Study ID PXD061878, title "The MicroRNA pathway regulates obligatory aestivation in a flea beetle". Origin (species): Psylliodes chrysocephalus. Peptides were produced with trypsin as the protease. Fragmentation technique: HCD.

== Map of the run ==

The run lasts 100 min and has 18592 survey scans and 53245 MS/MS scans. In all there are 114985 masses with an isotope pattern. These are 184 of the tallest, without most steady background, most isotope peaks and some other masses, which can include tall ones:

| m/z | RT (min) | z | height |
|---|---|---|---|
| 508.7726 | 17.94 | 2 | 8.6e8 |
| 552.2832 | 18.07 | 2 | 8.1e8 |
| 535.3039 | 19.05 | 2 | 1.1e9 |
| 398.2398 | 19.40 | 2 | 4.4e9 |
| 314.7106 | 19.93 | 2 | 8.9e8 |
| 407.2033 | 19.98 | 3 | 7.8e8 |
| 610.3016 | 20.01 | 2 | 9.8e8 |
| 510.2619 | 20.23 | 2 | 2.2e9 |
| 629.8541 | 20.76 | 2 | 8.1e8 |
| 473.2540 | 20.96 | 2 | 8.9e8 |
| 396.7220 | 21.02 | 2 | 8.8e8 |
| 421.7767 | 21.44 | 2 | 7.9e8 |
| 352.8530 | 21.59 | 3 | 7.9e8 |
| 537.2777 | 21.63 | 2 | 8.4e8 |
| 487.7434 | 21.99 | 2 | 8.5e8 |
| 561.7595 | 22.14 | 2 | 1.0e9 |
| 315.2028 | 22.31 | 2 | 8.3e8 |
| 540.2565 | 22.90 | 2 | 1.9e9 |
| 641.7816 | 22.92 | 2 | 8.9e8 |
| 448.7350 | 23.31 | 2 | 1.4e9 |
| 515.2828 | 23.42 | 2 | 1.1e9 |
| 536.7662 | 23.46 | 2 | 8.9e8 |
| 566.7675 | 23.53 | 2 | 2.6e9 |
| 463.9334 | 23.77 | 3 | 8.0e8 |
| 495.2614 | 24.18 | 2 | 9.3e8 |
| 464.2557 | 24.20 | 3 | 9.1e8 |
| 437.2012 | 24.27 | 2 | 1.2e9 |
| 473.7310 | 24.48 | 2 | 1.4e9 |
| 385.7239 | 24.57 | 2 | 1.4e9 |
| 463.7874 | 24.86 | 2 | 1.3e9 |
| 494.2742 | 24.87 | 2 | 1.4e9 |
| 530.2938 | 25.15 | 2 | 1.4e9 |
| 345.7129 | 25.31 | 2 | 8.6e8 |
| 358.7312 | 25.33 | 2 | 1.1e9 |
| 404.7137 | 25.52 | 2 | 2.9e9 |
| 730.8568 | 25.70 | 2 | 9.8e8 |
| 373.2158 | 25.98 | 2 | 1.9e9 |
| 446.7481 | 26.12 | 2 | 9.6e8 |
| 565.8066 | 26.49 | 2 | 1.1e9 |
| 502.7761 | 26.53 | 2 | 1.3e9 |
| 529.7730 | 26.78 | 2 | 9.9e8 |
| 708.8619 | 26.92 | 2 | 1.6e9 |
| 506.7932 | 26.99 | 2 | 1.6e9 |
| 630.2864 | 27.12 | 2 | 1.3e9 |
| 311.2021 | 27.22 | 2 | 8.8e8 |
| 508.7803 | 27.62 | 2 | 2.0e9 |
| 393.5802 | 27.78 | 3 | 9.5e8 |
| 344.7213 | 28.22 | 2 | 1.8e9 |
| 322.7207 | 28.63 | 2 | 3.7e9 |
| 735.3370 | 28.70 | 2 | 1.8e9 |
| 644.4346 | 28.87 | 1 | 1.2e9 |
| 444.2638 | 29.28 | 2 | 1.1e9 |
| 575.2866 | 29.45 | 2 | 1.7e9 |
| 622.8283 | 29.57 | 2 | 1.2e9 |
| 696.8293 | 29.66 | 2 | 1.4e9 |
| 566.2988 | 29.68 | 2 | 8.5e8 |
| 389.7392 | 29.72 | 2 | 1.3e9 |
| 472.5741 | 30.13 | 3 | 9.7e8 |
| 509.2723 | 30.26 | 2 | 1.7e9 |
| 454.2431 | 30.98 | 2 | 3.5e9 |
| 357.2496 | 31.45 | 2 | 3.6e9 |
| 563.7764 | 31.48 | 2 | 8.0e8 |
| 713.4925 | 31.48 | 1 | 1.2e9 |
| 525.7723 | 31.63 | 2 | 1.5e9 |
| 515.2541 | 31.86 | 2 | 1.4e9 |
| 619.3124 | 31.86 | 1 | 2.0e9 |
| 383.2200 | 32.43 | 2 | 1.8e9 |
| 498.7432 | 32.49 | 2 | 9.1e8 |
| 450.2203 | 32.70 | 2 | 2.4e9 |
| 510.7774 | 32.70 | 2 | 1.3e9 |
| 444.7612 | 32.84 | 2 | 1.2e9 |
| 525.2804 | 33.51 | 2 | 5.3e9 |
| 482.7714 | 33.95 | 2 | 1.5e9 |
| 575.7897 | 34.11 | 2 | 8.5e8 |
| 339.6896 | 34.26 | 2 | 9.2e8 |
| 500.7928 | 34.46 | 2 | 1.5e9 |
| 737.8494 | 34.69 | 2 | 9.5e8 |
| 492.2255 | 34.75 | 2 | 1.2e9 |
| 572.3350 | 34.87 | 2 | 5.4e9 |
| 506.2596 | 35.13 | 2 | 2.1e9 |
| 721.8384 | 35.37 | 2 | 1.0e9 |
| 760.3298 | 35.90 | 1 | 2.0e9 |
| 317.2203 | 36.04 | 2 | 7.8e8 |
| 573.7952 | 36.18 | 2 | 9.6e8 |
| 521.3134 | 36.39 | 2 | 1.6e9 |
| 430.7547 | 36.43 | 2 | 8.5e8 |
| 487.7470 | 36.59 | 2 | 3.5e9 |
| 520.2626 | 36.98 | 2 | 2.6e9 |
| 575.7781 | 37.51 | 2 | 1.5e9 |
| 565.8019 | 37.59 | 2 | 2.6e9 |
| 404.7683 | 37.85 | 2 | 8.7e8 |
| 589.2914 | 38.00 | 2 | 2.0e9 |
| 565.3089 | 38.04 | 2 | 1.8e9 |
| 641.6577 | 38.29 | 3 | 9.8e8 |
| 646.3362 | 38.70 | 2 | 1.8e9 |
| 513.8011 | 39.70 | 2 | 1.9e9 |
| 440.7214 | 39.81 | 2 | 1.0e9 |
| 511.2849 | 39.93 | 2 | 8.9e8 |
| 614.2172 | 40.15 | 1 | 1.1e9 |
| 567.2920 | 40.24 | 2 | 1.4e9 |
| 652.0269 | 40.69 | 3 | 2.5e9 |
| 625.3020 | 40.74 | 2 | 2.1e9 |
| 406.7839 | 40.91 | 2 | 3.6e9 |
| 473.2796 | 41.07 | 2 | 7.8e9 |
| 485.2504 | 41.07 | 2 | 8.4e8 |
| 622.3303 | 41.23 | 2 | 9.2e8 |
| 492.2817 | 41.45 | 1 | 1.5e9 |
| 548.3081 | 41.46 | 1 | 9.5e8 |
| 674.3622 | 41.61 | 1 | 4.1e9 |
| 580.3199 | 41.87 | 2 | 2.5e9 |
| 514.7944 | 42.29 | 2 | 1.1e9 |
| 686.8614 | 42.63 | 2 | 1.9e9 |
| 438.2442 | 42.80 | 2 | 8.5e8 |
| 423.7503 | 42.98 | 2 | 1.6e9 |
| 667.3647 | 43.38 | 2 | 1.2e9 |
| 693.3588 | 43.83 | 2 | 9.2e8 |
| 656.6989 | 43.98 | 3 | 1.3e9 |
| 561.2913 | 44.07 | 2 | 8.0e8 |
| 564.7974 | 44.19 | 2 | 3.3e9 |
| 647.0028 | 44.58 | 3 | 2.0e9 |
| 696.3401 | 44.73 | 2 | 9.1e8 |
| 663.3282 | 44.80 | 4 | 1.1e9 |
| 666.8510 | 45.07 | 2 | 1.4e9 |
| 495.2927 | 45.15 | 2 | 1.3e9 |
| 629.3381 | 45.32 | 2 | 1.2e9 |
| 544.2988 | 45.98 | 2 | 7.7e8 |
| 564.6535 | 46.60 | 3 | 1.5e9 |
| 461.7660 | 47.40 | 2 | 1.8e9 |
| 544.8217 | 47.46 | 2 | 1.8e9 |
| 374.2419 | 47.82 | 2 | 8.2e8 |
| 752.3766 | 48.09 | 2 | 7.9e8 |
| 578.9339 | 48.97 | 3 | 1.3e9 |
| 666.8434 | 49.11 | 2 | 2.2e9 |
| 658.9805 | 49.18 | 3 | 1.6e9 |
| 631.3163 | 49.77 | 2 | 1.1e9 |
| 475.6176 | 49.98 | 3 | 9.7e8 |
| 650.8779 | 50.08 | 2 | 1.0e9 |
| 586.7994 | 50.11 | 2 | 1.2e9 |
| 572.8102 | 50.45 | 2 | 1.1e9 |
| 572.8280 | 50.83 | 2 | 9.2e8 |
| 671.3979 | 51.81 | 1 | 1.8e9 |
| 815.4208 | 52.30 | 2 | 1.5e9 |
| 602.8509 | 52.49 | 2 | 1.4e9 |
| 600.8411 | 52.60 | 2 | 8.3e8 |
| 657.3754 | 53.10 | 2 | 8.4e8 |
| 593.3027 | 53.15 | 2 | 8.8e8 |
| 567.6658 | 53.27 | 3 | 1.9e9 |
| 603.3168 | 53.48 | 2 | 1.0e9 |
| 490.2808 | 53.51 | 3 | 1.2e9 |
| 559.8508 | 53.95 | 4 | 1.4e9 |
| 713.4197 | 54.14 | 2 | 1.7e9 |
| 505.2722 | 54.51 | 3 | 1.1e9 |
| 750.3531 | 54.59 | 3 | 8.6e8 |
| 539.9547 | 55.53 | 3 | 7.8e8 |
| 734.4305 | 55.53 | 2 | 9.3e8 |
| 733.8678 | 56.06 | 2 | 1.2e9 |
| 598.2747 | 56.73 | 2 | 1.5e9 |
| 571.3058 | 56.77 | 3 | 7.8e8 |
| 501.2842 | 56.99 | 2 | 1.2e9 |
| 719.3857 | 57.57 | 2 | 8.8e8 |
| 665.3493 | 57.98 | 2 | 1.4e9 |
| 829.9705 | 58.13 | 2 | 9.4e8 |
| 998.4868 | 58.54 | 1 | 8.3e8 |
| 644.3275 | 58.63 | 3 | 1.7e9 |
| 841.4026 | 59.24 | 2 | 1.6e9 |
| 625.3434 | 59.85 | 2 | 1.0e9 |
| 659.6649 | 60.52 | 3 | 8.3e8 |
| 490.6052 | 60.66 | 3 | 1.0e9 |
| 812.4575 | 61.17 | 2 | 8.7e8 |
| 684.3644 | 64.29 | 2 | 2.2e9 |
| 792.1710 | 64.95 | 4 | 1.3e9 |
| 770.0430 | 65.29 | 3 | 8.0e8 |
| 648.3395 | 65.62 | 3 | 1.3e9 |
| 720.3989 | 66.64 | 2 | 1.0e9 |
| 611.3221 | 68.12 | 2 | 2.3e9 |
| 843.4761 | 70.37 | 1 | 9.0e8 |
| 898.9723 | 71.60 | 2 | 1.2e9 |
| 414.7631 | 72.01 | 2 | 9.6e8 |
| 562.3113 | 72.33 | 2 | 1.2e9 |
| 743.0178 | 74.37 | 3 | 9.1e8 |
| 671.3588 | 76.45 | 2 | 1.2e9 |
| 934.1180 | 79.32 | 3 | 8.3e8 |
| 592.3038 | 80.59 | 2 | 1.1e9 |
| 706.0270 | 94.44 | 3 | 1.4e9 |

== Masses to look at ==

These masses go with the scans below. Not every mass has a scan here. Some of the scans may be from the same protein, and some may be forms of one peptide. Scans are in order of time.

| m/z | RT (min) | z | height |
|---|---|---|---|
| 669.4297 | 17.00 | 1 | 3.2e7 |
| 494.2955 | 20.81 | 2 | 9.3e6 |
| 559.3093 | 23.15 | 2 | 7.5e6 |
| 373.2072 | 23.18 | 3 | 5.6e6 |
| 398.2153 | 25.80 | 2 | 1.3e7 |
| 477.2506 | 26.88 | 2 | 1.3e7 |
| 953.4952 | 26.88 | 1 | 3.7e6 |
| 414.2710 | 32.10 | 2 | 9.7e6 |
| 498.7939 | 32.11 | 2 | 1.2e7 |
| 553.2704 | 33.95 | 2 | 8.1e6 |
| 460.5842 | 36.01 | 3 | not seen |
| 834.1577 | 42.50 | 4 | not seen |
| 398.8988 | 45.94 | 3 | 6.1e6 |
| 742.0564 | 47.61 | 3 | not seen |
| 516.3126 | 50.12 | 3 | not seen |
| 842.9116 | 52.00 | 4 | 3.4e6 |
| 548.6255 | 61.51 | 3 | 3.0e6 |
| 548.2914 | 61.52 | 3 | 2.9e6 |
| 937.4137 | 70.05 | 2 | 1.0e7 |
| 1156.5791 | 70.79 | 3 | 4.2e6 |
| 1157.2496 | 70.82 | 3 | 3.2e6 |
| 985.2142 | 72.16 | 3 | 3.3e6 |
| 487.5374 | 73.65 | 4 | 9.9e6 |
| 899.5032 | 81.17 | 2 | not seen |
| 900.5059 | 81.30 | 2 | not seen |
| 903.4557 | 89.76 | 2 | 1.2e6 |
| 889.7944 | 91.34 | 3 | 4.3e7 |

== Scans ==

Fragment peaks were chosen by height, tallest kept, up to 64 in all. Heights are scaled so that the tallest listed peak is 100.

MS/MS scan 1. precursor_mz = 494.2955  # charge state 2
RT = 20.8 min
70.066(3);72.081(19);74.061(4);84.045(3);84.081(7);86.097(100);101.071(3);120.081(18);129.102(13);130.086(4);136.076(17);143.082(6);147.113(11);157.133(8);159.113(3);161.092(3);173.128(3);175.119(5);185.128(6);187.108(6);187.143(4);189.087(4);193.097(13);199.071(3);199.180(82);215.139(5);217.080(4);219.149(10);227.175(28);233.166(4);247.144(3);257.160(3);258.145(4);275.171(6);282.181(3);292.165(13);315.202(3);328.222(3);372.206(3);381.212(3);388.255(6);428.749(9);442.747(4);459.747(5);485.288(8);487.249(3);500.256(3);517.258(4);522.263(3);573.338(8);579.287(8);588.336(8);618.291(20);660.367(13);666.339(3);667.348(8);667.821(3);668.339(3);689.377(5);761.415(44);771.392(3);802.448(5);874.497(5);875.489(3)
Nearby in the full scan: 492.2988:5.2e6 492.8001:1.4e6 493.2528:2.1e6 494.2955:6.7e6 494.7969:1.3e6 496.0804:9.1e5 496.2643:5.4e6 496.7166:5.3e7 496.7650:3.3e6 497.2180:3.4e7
Peak assignments:
m/z 147.113: y1
m/z 275.171: y2
m/z 388.255: y3
m/z 573.338: y5
m/z 660.367: y6
m/z 761.415: y7
m/z 381.212: y7^2+
m/z 874.497: y8
m/z 227.175: b2
m/z 328.222: b3
m/z 129.102: y1-H2O
m/z 130.086: y1-NH3
m/z 257.160: y2-H2O
m/z 258.145: y2-NH3
m/z 372.206: y7-H2O^2+
m/z 428.749: y8-H2O^2+
m/z 199.180: a2
m/z 485.288: precursor-H2O^2+
m/z 161.092: TS-CO internal
m/z 187.143: LT-CO internal
m/z 189.087: TS internal
m/z 215.139: LT internal
m/z 74.061: imm T
m/z 84.045: imm Q-NH3
m/z 84.081: imm K-NH3
m/z 86.097: imm L/I
m/z 101.071: imm Q
Peptide: LLTSGQLQK, 99%

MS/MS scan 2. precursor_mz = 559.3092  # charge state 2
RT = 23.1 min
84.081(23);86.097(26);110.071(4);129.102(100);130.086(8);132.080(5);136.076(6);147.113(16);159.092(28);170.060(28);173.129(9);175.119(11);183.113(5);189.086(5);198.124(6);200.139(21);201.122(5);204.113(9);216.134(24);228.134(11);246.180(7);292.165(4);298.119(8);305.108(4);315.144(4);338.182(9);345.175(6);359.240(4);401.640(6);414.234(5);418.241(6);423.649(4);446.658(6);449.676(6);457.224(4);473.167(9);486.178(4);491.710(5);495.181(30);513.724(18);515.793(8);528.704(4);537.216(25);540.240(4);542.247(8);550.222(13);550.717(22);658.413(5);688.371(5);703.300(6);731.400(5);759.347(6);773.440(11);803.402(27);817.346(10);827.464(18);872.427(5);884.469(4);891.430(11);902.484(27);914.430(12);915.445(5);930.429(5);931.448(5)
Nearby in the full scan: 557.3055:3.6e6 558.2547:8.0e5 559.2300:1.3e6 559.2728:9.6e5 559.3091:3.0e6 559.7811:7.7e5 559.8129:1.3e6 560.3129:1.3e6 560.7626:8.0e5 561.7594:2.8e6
Peak assignments:
m/z 147.113: y1
m/z 246.180: y2
m/z 658.413: y6
m/z 773.440: y7
m/z 902.484: y8
m/z 515.793: y9^2+
m/z 216.134: b2
m/z 345.175: b3
m/z 759.347: b7
m/z 872.427: b8
m/z 129.102: y1-H2O
m/z 130.086: y1-NH3
m/z 884.469: y8-H2O
m/z 198.124: b2-H2O
m/z 84.081: imm K-NH3
m/z 86.097: imm L/I
Peptide: SKEDALDIVK, 99%

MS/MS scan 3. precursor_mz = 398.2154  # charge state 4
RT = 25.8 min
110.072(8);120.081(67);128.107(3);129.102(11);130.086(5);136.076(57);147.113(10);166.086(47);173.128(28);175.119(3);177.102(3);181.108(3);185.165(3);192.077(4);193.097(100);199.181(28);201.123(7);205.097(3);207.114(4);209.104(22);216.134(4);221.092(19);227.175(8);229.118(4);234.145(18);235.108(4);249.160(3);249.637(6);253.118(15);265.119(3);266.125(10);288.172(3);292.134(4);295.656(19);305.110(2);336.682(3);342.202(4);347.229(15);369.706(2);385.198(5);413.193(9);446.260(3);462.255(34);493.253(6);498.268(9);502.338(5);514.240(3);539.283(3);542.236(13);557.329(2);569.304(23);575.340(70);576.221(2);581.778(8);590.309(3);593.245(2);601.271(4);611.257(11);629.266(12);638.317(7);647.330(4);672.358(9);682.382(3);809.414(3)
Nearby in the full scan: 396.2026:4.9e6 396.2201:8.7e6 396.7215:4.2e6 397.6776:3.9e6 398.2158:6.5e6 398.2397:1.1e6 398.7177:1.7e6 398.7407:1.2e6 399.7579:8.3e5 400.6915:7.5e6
Peak assignments: no ion series assigned
Peptide: not identified

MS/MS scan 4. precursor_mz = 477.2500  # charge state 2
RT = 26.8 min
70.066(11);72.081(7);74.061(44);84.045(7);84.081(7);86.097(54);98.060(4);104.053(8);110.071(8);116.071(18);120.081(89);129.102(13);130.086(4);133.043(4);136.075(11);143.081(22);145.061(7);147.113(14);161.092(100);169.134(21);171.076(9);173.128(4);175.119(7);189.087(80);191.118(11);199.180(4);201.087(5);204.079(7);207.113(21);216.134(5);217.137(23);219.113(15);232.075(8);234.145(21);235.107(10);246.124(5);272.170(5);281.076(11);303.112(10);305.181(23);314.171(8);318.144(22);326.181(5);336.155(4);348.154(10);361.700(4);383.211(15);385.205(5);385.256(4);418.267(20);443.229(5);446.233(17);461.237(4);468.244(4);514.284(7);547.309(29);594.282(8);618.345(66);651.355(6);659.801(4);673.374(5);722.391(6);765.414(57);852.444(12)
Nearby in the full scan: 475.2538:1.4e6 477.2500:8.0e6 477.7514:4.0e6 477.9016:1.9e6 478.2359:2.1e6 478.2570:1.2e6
Peak assignments:
m/z 147.113: y1
m/z 234.145: y2
m/z 305.181: y3
m/z 418.267: y4
m/z 547.309: y5
m/z 618.345: y6
m/z 765.414: y7
m/z 383.211: y7^2+
m/z 852.444: y8
m/z 189.087: b2
m/z 336.155: b3
m/z 129.102: y1-H2O
m/z 130.086: y1-NH3
m/z 216.134: y2-H2O
m/z 171.076: b2-H2O
m/z 318.144: b3-H2O
m/z 74.061: a1
m/z 161.092: a2
m/z 468.244: precursor-H2O^2+
m/z 191.118: FA-CO internal
m/z 201.087: AE internal
m/z 207.113: SF-CO internal
m/z 219.113: FA internal
m/z 235.107: SF internal
m/z 314.171: AEL internal
m/z 348.154: FAE internal
m/z 461.237: FAEL internal
m/z 84.045: imm E-H2O
m/z 84.081: imm K-NH3
m/z 86.097: imm L/I
m/z 120.081: imm F
Peptide: TSFAELASK, 99%

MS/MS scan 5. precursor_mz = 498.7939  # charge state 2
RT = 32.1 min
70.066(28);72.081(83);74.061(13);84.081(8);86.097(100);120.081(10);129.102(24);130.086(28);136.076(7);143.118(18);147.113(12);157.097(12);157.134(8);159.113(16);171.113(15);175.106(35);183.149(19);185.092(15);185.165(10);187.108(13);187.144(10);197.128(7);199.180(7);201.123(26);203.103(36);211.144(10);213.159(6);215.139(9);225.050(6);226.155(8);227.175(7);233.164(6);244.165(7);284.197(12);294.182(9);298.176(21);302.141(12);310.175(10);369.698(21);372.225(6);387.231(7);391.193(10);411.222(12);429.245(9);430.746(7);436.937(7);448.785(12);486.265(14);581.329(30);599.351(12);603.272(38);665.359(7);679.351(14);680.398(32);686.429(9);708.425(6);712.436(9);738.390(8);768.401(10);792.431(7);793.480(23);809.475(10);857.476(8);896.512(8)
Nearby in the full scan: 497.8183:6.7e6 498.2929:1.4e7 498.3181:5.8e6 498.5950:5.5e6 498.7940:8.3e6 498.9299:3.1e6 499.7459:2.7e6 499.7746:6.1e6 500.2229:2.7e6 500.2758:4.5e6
Peak assignments: no ion series assigned
Peptide: unknown

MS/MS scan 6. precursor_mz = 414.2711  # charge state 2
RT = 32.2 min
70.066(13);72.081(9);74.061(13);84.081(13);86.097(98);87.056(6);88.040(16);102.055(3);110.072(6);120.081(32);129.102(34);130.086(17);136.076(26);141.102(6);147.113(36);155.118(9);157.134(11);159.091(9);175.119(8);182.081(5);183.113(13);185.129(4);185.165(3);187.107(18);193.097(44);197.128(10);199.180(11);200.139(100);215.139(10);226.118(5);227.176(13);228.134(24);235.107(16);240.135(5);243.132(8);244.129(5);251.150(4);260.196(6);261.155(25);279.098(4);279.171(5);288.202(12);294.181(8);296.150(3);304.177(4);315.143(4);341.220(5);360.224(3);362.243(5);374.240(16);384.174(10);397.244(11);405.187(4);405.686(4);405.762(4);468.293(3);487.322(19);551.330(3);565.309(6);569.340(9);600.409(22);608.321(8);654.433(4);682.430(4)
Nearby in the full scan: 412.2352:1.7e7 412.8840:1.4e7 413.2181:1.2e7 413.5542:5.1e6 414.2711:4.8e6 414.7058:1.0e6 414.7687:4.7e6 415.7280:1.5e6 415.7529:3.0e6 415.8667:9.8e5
Peak assignments:
m/z 147.113: y1
m/z 261.155: y2
m/z 374.240: y3
m/z 487.322: y4
m/z 600.409: y5
m/z 228.134: b2
m/z 341.220: b3
m/z 129.102: y1-H2O
m/z 130.086: y1-NH3
m/z 244.129: y2-NH3
m/z 87.056: a1
m/z 200.139: a2
m/z 405.762: precursor-NH3^2+
m/z 199.180: II-CO internal
m/z 227.176: II internal
m/z 84.081: imm K-NH3
m/z 86.097: imm L/I
Peptide: NIILLNK, 98%

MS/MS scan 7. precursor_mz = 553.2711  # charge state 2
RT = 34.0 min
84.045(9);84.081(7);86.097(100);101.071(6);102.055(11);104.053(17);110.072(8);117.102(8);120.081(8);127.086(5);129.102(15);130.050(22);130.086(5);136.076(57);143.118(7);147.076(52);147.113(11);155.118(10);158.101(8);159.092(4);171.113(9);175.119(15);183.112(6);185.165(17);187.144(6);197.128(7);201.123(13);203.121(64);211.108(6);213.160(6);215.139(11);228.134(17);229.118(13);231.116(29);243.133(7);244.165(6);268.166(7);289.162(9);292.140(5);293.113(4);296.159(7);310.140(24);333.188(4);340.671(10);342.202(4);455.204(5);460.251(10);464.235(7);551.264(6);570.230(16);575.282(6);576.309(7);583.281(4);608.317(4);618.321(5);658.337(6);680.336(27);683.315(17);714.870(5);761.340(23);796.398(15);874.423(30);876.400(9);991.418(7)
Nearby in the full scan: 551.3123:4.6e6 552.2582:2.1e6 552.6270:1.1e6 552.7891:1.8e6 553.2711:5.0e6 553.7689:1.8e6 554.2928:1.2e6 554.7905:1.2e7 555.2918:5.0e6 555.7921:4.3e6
Peak assignments:
m/z 147.076: y1
m/z 310.140: y2
m/z 292.140: b3
m/z 455.204: b4
m/z 570.230: b5
m/z 683.315: b6
m/z 796.398: b7
m/z 130.050: y1-NH3
m/z 293.113: y2-NH3
m/z 127.086: a2
m/z 342.202: DIL internal
m/z 84.045: imm Q-NH3
m/z 86.097: imm L/I
m/z 101.071: imm Q
m/z 110.072: imm H
m/z 136.076: imm Y
Peptide: PGHYDILYQ, 99%

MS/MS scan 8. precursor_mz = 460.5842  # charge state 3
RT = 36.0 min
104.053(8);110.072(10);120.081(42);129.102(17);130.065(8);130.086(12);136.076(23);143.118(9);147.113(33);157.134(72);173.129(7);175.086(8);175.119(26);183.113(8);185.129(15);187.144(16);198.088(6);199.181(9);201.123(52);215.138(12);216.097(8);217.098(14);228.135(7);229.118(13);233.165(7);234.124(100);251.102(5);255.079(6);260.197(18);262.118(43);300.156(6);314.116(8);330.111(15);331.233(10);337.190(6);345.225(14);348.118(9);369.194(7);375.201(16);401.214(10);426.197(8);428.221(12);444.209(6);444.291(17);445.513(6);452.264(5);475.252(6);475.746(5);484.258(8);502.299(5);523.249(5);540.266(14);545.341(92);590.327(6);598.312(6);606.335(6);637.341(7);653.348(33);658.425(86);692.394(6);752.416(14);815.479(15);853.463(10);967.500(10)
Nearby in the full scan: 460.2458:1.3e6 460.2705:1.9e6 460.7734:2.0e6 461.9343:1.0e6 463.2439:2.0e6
Peak assignments:
m/z 175.119: y1
m/z 540.266: y4
m/z 653.348: y5
m/z 752.416: y6
m/z 853.463: y7
m/z 967.500: y8
m/z 484.258: y8^2+
m/z 598.312: y10^2+
m/z 185.129: b2
m/z 300.156: b3
m/z 475.252: y8-H2O^2+
m/z 475.746: y8-NH3^2+
m/z 157.134: a2
m/z 444.209: DINT internal
m/z 110.072: imm H
Peptide: AIDINTVLNNHR, 99%

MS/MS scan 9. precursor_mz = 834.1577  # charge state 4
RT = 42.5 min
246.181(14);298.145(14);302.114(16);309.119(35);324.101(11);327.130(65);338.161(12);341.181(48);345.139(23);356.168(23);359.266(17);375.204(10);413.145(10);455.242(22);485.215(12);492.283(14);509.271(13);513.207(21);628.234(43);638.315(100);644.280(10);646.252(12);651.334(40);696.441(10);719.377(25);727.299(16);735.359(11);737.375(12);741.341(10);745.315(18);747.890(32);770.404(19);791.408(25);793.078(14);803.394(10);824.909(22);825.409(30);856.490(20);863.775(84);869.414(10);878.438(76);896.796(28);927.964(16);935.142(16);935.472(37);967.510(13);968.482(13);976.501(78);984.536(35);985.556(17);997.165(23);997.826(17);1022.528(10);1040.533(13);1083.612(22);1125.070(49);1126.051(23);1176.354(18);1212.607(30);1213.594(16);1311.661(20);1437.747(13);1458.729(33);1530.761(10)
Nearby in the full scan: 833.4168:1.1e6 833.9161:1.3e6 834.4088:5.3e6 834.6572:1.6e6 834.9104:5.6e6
Peak assignments:
m/z 246.181: y2
m/z 359.266: y3
m/z 696.441: y6
m/z 984.536: y8
m/z 1083.612: y9
m/z 1437.747: y12
m/z 719.377: y12^2+
m/z 747.890: y13^2+
m/z 791.408: y14^2+
m/z 878.438: y16^2+
m/z 927.964: y17^2+
m/z 976.501: y18^2+
m/z 651.334: y18^3+
m/z 1125.070: y21^2+
m/z 793.078: y22^3+
m/z 863.775: y24^3+
m/z 896.796: y25^3+
m/z 935.142: y26^3+
m/z 997.165: y27^3+
m/z 345.139: b3
m/z 646.252: b5
m/z 745.315: b6
m/z 967.510: y8-NH3
m/z 327.130: b3-H2O
m/z 513.207: b4-H2O
m/z 628.234: b5-H2O
m/z 727.299: b6-H2O
m/z 302.114: WD internal
m/z 341.181: PDK internal
m/z 509.271: PDKPA internal
m/z 638.315: PDKPAE internal
m/z 935.472: y26^3+ 13C
Peptide: ESQWDVPDKPAEPVSSSGPEQVQC[Carbamidomethyl]SHLLVK, 99%

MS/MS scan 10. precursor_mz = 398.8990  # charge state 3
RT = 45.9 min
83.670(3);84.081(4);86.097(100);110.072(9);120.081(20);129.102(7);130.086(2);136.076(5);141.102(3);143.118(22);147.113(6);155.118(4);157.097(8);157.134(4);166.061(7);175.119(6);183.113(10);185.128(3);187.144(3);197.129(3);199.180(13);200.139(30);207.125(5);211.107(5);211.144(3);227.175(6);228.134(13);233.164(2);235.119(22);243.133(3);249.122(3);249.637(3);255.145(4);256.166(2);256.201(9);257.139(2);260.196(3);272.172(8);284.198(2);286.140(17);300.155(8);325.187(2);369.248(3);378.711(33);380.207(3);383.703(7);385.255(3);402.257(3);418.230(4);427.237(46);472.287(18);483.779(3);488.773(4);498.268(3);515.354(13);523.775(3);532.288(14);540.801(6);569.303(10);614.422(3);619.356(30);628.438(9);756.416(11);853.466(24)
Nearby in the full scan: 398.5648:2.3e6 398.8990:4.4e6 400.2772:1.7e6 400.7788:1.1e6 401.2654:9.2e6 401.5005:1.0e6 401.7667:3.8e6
Peak assignments:
m/z 175.119: y1
m/z 272.172: y2
m/z 385.255: y3
m/z 472.287: y4
m/z 619.356: y5
m/z 756.416: y6
m/z 378.711: y6^2+
m/z 853.466: y7
m/z 427.237: y7^2+
m/z 483.779: y8^2+
m/z 540.801: y9^2+
m/z 228.134: b2
m/z 255.145: y2-NH3
m/z 418.230: y7-H2O^2+
m/z 532.288: y9-NH3^2+
m/z 211.107: b2-NH3
m/z 200.139: a2
m/z 207.125: PH-CO internal
m/z 211.144: LP internal
m/z 235.119: PH internal
m/z 325.187: NLP internal
m/z 86.097: imm L/I
m/z 110.072: imm H
m/z 120.081: imm F
Peptide: INLPHFSLPR with an M+1 precursor, 99%

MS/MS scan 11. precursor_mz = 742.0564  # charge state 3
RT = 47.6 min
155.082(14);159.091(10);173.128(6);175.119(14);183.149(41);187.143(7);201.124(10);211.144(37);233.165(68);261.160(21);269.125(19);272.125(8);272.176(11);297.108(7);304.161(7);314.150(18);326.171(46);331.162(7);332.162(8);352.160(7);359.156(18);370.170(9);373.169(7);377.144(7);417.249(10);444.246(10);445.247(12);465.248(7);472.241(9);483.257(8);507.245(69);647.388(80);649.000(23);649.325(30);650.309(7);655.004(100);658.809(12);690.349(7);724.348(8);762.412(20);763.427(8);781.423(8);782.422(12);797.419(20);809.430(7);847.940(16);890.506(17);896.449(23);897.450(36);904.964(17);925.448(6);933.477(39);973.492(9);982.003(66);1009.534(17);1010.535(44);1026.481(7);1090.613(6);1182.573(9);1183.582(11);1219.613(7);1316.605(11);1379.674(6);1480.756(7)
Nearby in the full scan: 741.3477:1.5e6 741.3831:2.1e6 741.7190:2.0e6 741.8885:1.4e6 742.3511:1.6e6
Peak assignments:
m/z 175.119: y1
m/z 647.388: y5
m/z 762.412: y6
m/z 890.506: y7
m/z 1090.613: y9
m/z 690.349: y11^2+
m/z 1480.756: y12
m/z 797.419: y13^2+
m/z 847.940: y14^2+
m/z 904.964: y15^2+
m/z 933.477: y16^2+
m/z 982.003: y17^2+
m/z 655.004: y17^3+
m/z 261.160: b2
m/z 896.449: y15-NH3^2+
m/z 973.492: y17-NH3^2+
m/z 1316.605: b12-NH3
m/z 233.165: a2
m/z 269.125: PGN internal
m/z 370.170: PGNT internal
m/z 444.246: TVKD internal
m/z 483.257: PGNTL internal
Peptide: FLPGNTLTC[Carbamidomethyl]ETVKDPVIYR with an M+1 precursor, 99%

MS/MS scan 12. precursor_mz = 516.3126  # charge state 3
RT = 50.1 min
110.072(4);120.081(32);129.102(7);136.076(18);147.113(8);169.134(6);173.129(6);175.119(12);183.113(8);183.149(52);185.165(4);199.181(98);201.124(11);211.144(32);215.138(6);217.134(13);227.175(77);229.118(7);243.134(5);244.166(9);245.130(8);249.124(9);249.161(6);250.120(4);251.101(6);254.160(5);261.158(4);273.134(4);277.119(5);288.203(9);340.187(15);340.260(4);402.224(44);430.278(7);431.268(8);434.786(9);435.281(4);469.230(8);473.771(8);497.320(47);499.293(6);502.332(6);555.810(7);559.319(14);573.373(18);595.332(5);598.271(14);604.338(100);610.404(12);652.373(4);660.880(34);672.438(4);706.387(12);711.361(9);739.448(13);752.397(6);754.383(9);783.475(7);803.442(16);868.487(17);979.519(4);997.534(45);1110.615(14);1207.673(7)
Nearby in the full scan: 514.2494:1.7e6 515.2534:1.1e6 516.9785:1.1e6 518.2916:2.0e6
Peak assignments:
m/z 147.113: y1
m/z 244.166: y2
m/z 497.320: y4
m/z 249.161: y4^2+
m/z 610.404: y5
m/z 739.448: y6
m/z 868.487: y7
m/z 997.534: y8
m/z 1110.615: y9
m/z 555.810: y9^2+
m/z 1207.673: y10
m/z 604.338: y10^2+
m/z 660.880: y11^2+
m/z 227.175: b2
m/z 340.260: b3
m/z 129.102: y1-H2O
m/z 979.519: y8-H2O
m/z 595.332: y10-H2O^2+
m/z 199.181: a2
m/z 183.149: IP-CO internal
m/z 211.144: IP internal
m/z 215.138: IE-CO internal
m/z 243.134: IE internal
m/z 254.160: PR internal
m/z 340.187: PIE internal
m/z 469.230: PIEE internal
m/z 598.271: PIEEE internal
m/z 711.361: PIEEEI internal
Peptide: IIIPIEEEIPRPK, 99%

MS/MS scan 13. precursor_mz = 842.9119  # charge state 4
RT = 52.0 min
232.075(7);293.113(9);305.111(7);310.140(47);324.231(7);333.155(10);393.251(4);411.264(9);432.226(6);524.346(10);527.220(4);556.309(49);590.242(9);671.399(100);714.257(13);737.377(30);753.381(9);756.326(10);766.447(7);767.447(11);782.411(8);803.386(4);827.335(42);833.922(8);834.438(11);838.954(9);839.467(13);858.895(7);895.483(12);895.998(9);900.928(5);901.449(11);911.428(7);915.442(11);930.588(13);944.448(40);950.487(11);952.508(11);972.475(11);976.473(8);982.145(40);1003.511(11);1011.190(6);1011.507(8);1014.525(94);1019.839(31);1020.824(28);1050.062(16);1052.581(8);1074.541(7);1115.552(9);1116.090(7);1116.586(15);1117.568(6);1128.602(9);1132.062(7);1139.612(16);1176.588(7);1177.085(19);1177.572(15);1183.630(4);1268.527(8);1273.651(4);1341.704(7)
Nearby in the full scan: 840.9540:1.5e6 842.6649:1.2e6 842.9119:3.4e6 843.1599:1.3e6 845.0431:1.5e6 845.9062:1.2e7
Peak assignments:
m/z 310.140: y2
m/z 1050.062: y17^2+
m/z 232.075: b2
m/z 714.257: b6
m/z 827.335: b7
m/z 527.220: b9^2+
m/z 1268.527: b12
m/z 858.895: b16^2+
m/z 915.442: b17^2+
m/z 944.448: b25^3+
m/z 982.145: b26^3+
m/z 1019.839: b27^3+
m/z 293.113: y2-NH3
m/z 590.242: b11-H2O^2+
Peptide: AC[Carbamidomethyl]TEHDLPEGSAPTIHLLYRPGHYDILYQ with an M+2 precursor, 90%

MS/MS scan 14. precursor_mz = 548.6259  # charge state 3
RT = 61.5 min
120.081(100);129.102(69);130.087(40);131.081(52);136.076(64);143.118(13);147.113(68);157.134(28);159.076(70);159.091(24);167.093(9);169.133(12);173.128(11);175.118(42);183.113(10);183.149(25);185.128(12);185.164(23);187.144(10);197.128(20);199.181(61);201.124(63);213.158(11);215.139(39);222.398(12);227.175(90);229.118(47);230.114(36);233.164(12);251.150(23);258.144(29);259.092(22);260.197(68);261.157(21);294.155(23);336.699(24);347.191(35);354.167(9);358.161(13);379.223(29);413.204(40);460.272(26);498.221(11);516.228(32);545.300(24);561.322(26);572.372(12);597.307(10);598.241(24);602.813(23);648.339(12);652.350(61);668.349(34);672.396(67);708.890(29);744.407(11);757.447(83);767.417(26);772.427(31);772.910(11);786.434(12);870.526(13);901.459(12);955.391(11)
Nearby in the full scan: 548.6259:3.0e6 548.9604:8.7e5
Peak assignments:
m/z 147.113: y1
m/z 260.197: y2
m/z 672.396: y6
m/z 336.699: y6^2+
m/z 786.434: y7
m/z 901.459: y8
m/z 159.076: b2
m/z 258.144: b3
m/z 516.228: b5
m/z 129.102: y1-H2O
m/z 130.087: y1-NH3
m/z 498.221: b5-H2O
m/z 131.081: a2
m/z 358.161: VEE internal
m/z 413.204: PSID internal
Peptide: SAVEEILDNPSIDIK with an M+1 precursor, 99%

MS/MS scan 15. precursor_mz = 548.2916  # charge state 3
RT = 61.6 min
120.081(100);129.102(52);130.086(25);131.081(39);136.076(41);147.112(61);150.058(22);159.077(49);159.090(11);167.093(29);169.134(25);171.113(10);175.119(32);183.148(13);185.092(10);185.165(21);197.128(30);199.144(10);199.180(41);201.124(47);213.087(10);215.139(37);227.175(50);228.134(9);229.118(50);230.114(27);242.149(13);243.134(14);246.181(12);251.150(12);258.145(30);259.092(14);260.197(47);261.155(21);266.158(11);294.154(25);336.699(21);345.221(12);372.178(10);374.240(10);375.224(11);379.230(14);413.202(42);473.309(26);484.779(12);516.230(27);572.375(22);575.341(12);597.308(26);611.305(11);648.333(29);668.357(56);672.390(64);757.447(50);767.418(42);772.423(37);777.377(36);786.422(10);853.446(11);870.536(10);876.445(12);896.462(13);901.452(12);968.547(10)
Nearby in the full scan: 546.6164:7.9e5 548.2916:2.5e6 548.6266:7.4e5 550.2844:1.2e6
Peak assignments:
m/z 147.112: y1
m/z 260.197: y2
m/z 375.224: y3
m/z 575.341: y5
m/z 672.390: y6
m/z 336.699: y6^2+
m/z 901.452: y8
m/z 159.077: b2
m/z 258.145: b3
m/z 516.230: b5
m/z 129.102: y1-H2O
m/z 130.086: y1-NH3
m/z 611.305: b6-H2O
m/z 131.081: a2
m/z 372.178: EEI internal
m/z 413.202: PSID internal
Peptide: SAVEEILDNPSIDIK, 99%

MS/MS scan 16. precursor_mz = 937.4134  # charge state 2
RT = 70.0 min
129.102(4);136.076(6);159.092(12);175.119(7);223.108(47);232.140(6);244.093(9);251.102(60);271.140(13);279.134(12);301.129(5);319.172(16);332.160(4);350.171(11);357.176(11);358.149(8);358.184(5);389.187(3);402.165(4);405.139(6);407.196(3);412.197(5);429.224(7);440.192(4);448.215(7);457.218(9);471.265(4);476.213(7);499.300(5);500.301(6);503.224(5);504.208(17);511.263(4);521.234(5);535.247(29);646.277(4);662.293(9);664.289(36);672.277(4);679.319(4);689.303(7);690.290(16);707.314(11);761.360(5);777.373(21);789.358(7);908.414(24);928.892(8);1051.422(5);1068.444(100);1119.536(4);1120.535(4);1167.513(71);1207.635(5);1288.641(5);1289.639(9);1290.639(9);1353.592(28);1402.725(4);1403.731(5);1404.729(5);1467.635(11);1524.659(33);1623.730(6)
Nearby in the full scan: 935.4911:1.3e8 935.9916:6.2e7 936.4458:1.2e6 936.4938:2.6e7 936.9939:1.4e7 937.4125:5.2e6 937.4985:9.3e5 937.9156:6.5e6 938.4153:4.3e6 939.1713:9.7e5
Peak assignments: no ion series assigned
Peptide: no peptide assigned

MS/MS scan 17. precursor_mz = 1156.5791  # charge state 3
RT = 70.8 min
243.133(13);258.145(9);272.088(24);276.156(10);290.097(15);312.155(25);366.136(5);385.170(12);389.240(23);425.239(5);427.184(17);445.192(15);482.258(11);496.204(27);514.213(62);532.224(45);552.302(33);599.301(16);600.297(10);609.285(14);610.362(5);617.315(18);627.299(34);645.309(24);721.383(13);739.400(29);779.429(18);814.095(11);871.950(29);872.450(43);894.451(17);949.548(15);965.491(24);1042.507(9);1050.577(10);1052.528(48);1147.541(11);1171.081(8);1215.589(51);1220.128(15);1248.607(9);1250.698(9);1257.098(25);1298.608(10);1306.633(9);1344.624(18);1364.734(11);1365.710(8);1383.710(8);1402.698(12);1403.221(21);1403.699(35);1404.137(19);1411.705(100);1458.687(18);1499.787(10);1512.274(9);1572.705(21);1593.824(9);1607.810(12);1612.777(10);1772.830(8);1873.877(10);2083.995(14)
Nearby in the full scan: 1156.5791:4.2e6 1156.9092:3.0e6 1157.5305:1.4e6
Peak assignments:
m/z 276.156: y2
m/z 389.240: y3
m/z 552.302: y4
m/z 779.429: y6
m/z 894.451: y7
m/z 965.491: y8
m/z 1052.528: y9
m/z 1215.589: y10
m/z 1344.624: y11
m/z 1458.687: y12
m/z 1572.705: y13
m/z 1772.830: y15
m/z 1873.877: y16
m/z 2083.995: y18
m/z 1042.507: y18^2+
m/z 1171.081: y20^2+
m/z 1257.098: y22^2+
m/z 1306.633: y23^2+
m/z 1411.705: y25^2+
m/z 1612.777: y29^2+
m/z 243.133: b2
m/z 445.192: b4
m/z 532.224: b5
m/z 645.309: b6
m/z 1383.710: b13
m/z 1593.824: b15
m/z 258.145: y2-H2O
m/z 599.301: y10-H2O^2+
m/z 1248.607: y22-NH3^2+
m/z 1402.698: y25-H2O^2+
m/z 312.155: b3-H2O
m/z 427.184: b4-H2O
m/z 514.213: b5-H2O
m/z 627.299: b6-H2O
m/z 1365.710: b13-H2O
m/z 617.315: a6
m/z 272.088: SDS-H2O internal
m/z 290.097: SDS internal
m/z 482.258: PLVGD internal
Peptide: EISDSIPLVGDKEPITSLNNEYSADNIYLEK with an M+1 precursor, 99%

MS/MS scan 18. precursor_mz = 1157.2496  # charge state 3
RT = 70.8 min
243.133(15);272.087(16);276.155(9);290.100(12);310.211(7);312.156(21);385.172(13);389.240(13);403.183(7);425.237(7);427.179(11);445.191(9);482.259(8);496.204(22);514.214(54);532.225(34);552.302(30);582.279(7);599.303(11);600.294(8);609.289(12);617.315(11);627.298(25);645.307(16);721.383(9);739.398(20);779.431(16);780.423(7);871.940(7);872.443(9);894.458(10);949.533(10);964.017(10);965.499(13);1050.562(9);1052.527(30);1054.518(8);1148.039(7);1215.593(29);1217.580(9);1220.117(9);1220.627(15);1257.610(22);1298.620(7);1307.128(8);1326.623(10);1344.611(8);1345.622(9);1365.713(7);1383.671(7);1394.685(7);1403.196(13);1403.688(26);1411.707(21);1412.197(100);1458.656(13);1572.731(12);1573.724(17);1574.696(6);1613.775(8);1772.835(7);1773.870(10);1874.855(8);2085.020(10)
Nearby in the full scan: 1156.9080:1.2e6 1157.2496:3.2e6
Peak assignments:
m/z 276.155: y2
m/z 389.240: y3
m/z 552.302: y4
m/z 779.431: y6
m/z 894.458: y7
m/z 965.499: y8
m/z 1052.527: y9
m/z 1215.593: y10
m/z 1344.611: y11
m/z 1458.656: y12
m/z 1573.724: y13
m/z 1874.855: y16
m/z 2085.020: y18
m/z 1257.610: y22^2+
m/z 1307.128: y23^2+
m/z 1412.197: y25^2+
m/z 243.133: b2
m/z 445.191: b4
m/z 532.225: b5
m/z 645.307: b6
m/z 1326.623: y11-H2O
m/z 1298.620: y23-NH3^2+
m/z 1403.196: y25-H2O^2+
m/z 1403.688: y25-NH3^2+
m/z 312.156: b3-H2O
m/z 427.179: b4-H2O
m/z 514.214: b5-H2O
m/z 627.298: b6-H2O
m/z 617.315: a6
m/z 272.087: SDS-H2O internal
m/z 290.100: SDS internal
m/z 310.211: PLV internal
m/z 403.183: ISDS internal
m/z 482.259: PLVGD internal
m/z 1345.622: y11 13C
Peptide: EISDSIPLVGDKEPITSLN[Deamidated]NEYSADNIYLEK with an M+2 precursor, 65%; else EISDSIPLVGDKEPITSLNN[Deamidated]EYSADNIYLEK with an M+2 precursor, 15%; else EISDSIPLVGDKEPITSLNNEYSADNIYLEK with an M+3 precursor, 10%
The 1 Da shift has two readings: isotope or deamidation.

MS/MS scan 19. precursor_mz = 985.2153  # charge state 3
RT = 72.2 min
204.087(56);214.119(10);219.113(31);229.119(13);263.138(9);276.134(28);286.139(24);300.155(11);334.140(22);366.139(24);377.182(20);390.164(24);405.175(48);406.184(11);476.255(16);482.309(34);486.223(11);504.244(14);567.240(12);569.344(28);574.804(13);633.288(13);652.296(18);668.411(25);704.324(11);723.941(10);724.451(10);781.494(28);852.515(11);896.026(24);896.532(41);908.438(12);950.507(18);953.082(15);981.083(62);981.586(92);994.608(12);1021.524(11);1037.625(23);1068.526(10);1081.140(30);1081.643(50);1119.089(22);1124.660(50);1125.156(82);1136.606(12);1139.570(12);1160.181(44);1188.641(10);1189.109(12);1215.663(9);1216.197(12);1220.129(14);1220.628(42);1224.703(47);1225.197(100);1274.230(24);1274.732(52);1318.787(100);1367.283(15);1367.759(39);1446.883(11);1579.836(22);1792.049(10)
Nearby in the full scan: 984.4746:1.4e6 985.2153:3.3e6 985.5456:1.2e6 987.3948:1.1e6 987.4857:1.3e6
Peak assignments:
m/z 482.309: y4
m/z 569.344: y5
m/z 668.411: y6
m/z 781.494: y7
m/z 994.608: y9
m/z 1318.787: y12
m/z 1446.883: y13
m/z 723.941: y13^2+
m/z 852.515: y16^2+
m/z 896.026: y17^2+
m/z 981.083: y19^2+
m/z 1037.625: y20^2+
m/z 1081.140: y21^2+
m/z 1124.660: y22^2+
m/z 1160.181: y23^2+
m/z 1224.703: y24^2+
m/z 1274.230: y25^2+
m/z 219.113: b2
m/z 276.134: b3
m/z 405.175: b4
m/z 504.244: b5
m/z 633.288: b6
m/z 704.324: b7
m/z 1216.197: y24-NH3^2+
m/z 377.182: a4
m/z 476.255: a5
m/z 214.119: NV internal
m/z 229.119: EV internal
m/z 286.139: GEV internal
m/z 300.155: VEA internal
m/z 334.140: FGE internal
m/z 896.532: y17^2+ 13C
m/z 981.586: y19^2+ 13C
m/z 1081.643: y21^2+ 13C
m/z 1125.156: y22^2+ 13C
m/z 1225.197: y24^2+ 13C
m/z 1274.732: y25^2+ 13C
Peptide: AFGEVEASSIGISGSLKPNLNVIVSPPIR with an M+2 precursor, 99%

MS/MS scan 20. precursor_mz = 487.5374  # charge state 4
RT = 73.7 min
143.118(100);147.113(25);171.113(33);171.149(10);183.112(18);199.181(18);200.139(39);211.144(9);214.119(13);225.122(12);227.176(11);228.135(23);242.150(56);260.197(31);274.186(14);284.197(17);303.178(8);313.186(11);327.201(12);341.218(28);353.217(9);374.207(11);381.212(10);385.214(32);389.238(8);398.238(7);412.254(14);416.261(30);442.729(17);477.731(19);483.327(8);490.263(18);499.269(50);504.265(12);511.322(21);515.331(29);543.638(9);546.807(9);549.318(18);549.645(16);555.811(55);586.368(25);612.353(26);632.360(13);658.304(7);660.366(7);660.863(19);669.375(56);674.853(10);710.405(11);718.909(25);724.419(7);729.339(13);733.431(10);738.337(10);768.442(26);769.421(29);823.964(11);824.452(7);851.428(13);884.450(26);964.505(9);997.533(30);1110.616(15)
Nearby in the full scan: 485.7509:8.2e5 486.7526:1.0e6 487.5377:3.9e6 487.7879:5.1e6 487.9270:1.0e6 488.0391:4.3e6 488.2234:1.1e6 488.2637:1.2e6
Peak assignments:
m/z 147.113: y1
m/z 260.197: y2
m/z 389.238: y3
m/z 504.265: y4
m/z 632.360: y5
m/z 769.421: y6
m/z 385.214: y6^2+
m/z 884.450: y7
m/z 442.729: y7^2+
m/z 997.533: y8
m/z 499.269: y8^2+
m/z 1110.616: y9
m/z 555.811: y9^2+
m/z 612.353: y10^2+
m/z 669.375: y11^2+
m/z 718.909: y12^2+
m/z 768.442: y13^2+
m/z 171.113: b2
m/z 284.197: b3
m/z 412.254: b4
m/z 511.322: b5
m/z 490.263: y8-H2O^2+
m/z 546.807: y9-H2O^2+
m/z 660.366: y11-H2O^2+
m/z 660.863: y11-NH3^2+
m/z 823.964: y14-NH3^2+
m/z 143.118: a2
m/z 483.327: a5
m/z 199.181: LL-CO internal
m/z 200.139: QV-CO internal
m/z 214.119: VN internal
m/z 227.176: LL internal
m/z 228.135: QV internal
m/z 242.150: LQ internal
m/z 313.186: VVN internal
m/z 327.201: QVV internal
m/z 341.218: LQV internal
Peptide: GLLQVVNLLLDHKDELK, 99%

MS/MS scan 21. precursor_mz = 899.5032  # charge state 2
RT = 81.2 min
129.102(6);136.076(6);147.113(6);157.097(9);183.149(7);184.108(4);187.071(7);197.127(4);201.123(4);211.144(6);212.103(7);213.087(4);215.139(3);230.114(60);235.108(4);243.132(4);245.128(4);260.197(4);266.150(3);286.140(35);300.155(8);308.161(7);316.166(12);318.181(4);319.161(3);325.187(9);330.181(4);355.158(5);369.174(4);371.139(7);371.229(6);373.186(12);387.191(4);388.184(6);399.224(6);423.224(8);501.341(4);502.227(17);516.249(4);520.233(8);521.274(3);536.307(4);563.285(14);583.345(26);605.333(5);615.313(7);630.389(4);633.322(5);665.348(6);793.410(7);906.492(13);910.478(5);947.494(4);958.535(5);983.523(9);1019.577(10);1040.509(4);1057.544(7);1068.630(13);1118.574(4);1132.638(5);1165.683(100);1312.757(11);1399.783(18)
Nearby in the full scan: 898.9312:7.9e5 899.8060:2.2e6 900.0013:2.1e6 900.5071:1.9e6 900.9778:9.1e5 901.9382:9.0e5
Peak assignments:
m/z 147.113: y1
m/z 260.197: y2
m/z 501.341: y4
m/z 1068.630: y9
m/z 1165.683: y10
m/z 583.345: y10^2+
m/z 1312.757: y11
m/z 1399.783: y12
m/z 157.097: b2
m/z 286.140: b3
m/z 399.224: b4
m/z 633.322: b6
m/z 615.313: b6-H2O
m/z 129.102: a2
m/z 371.229: a4
m/z 605.333: a6
m/z 187.071: GE internal
m/z 201.123: IS internal
m/z 215.139: EI-CO internal
m/z 235.108: SF internal
m/z 243.132: EI internal
m/z 245.128: FP internal
m/z 300.155: GEI internal
m/z 387.191: GEIS internal
m/z 423.224: PPEV internal
m/z 536.307: PPEVL internal
m/z 665.348: PPEVLE internal
Peptide: VGEISFPPEVLEQIIK, 99%

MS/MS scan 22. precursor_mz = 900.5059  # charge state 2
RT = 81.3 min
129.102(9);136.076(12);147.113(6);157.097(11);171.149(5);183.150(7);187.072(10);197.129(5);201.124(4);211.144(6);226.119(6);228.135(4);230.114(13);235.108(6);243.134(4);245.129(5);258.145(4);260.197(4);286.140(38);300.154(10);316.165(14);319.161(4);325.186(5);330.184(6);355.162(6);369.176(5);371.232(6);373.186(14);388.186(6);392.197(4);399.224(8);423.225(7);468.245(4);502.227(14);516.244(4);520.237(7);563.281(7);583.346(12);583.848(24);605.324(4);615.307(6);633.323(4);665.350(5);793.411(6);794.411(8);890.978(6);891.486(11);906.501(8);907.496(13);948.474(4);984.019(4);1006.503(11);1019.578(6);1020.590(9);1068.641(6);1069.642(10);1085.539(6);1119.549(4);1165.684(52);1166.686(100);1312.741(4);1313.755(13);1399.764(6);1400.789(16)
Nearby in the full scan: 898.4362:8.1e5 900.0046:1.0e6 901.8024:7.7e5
Peak assignments:
m/z 147.113: y1
m/z 260.197: y2
m/z 1165.684: y10
m/z 583.346: y10^2+
m/z 1312.741: y11
m/z 157.097: b2
m/z 286.140: b3
m/z 399.224: b4
m/z 633.323: b6
m/z 468.245: b5-H2O
m/z 129.102: a2
m/z 258.145: a3
m/z 371.232: a4
m/z 300.154: GEI internal
m/z 423.225: PPEV internal
m/z 665.350: PPEVLE internal
m/z 583.848: y10^2+ 13C
m/z 1166.686: y10 13C
m/z 1313.755: y11 13C
Peptide: VGEISFPPEVLEQIIK with an M+2 precursor, 99%

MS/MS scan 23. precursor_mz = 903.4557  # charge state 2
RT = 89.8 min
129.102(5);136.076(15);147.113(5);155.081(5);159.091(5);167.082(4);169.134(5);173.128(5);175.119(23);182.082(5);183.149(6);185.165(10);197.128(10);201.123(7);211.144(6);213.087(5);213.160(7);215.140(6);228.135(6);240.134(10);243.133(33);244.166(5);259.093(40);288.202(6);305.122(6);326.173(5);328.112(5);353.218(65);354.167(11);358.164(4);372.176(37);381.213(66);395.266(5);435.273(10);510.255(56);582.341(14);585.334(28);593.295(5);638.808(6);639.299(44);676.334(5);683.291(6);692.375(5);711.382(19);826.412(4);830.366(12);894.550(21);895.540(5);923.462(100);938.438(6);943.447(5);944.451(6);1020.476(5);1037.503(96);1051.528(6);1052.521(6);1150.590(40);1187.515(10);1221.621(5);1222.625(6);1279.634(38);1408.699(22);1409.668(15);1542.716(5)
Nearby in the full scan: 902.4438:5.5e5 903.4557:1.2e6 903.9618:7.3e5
Peak assignments:
m/z 175.119: y1
m/z 288.202: y2
m/z 435.273: y3
m/z 582.341: y4
m/z 711.382: y5
m/z 826.412: y6
m/z 923.462: y7
m/z 1037.503: y8
m/z 1150.590: y9
m/z 1279.634: y10
m/z 1020.476: y8-NH3
m/z 381.213: b4-NH3
m/z 510.255: b5-NH3
m/z 639.299: b6-NH3
m/z 185.165: VI-CO internal
m/z 213.087: PD internal
m/z 213.160: VI internal
m/z 215.140: IE-CO internal
m/z 228.135: IN internal
m/z 243.133: IE internal
m/z 259.093: EE internal
m/z 354.167: IEE-H2O internal
m/z 372.176: IEE internal
Peptide: QGVIEEINPDEFFLR, 95%

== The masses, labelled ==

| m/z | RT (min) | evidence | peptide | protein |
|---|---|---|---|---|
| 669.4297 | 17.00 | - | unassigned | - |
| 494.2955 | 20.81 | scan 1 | LLTSGQLQK | Ubiquitin thioesterase (A0A9P0GBR0) |
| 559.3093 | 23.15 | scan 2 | SKEDALDIVK | Peptidyl-prolyl cis-trans isomerase (A0A9P0CI30) |
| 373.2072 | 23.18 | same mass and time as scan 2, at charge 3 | SKEDALDIVK | Peptidyl-prolyl cis-trans isomerase (A0A9P0CI30) |
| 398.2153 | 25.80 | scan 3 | unassigned | - |
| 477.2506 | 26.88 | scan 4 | TSFAELASK | Peptidyl-prolyl cis-trans isomerase (A0A9P0CI30) |
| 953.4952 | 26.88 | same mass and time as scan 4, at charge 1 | TSFAELASK | Peptidyl-prolyl cis-trans isomerase (A0A9P0CI30) |
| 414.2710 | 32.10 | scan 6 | NIILLNK | ethanolamine kinase (A0A9P0DC70) |
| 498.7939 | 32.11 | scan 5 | unassigned | - |
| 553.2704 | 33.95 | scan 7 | PGHYDILYQ | Ubiquitin thioesterase (A0A9P0GBR0) |
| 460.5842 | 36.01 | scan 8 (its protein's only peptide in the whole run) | AIDINTVLNNHR | Uncharacterized protein (A0A9P0GBT7) (rests on one peptide) |
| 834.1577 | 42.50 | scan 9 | ESQWDVPDKPAEPVSSSGPEQVQC[Carbamidomethyl]SHLLVK | Peptidyl-prolyl cis-trans isomerase (A0A9P0CI30) |
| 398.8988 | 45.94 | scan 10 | INLPHFSLPR with an M+1 precursor | Uncharacterized protein (A0A9P0D074) |
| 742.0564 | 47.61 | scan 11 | FLPGNTLTC[Carbamidomethyl]ETVKDPVIYR with an M+1 precursor | ethanolamine kinase (A0A9P0DC70) |
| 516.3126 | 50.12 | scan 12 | IIIPIEEEIPRPK | Uncharacterized protein (A0A9P0D074) |
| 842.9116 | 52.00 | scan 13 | AC[Carbamidomethyl]TEHDLPEGSAPTIHLLYRPGHYDILYQ with an M+2 precursor | Ubiquitin thioesterase (A0A9P0GBR0) |
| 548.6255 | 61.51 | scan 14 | SAVEEILDNPSIDIK with an M+1 precursor | Uncharacterized protein (A0A9P0D074) |
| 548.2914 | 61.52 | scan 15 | SAVEEILDNPSIDIK | Uncharacterized protein (A0A9P0D074) |
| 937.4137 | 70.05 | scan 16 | unassigned | - |
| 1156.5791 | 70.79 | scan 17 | EISDSIPLVGDKEPITSLNNEYSADNIYLEK with an M+1 precursor | Ubiquitin thioesterase (A0A9P0GBR0) |
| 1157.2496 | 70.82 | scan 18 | EISDSIPLVGDKEPITSLN[Deamidated]NEYSADNIYLEK with an M+2 precursor (uncertain) | Ubiquitin thioesterase (A0A9P0GBR0) |
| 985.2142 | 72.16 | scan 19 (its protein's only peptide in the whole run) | AFGEVEASSIGISGSLKPNLNVIVSPPIR with an M+2 precursor | dihydropyrimidinase (A0A9P0CT22) (rests on one peptide) |
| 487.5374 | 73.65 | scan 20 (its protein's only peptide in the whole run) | GLLQVVNLLLDHKDELK | 26S proteasome non-ATPase regulatory subunit 10 (A0A9P0D343) (rests on one peptide) |
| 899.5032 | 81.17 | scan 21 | VGEISFPPEVLEQIIK | Uncharacterized protein (A0A9P0D074) |
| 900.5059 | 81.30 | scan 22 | VGEISFPPEVLEQIIK with an M+2 precursor | Uncharacterized protein (A0A9P0D074) |
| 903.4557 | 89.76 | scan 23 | QGVIEEINPDEFFLR | Uncharacterized protein (A0A9P0D074) |
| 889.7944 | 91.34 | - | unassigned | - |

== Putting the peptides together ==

- Scans 1, 7, 13, 17 and 18: 4 peptides of Ubiquitin thioesterase (PSYICH_LOCUS5235, A0A9P0GBR0). These scans cover residues 33-63, 173-181 and 239-267 of its 267 residues.
- Scans 2, 4 and 9: 3 peptides of Peptidyl-prolyl cis-trans isomerase (PSYICH_LOCUS1779, A0A9P0CI30). These scans cover residues 30-59, 77-86 and 97-105 of its 159 residues.
- Scans 6 and 11: 2 peptides of ethanolamine kinase (PSYICH_LOCUS14559, A0A9P0DC70). These scans cover residues 88-94 and 113-131 of its 351 residues.
- Scans 10, 12, 14, 15, 21, 22 and 23: 5 peptides of Uncharacterized protein (PSYICH_LOCUS12206, A0A9P0D074). These scans cover residues 87-101, 969-978, 1163-1177, 1528-1540 and 1901-1916 of its 2233 residues.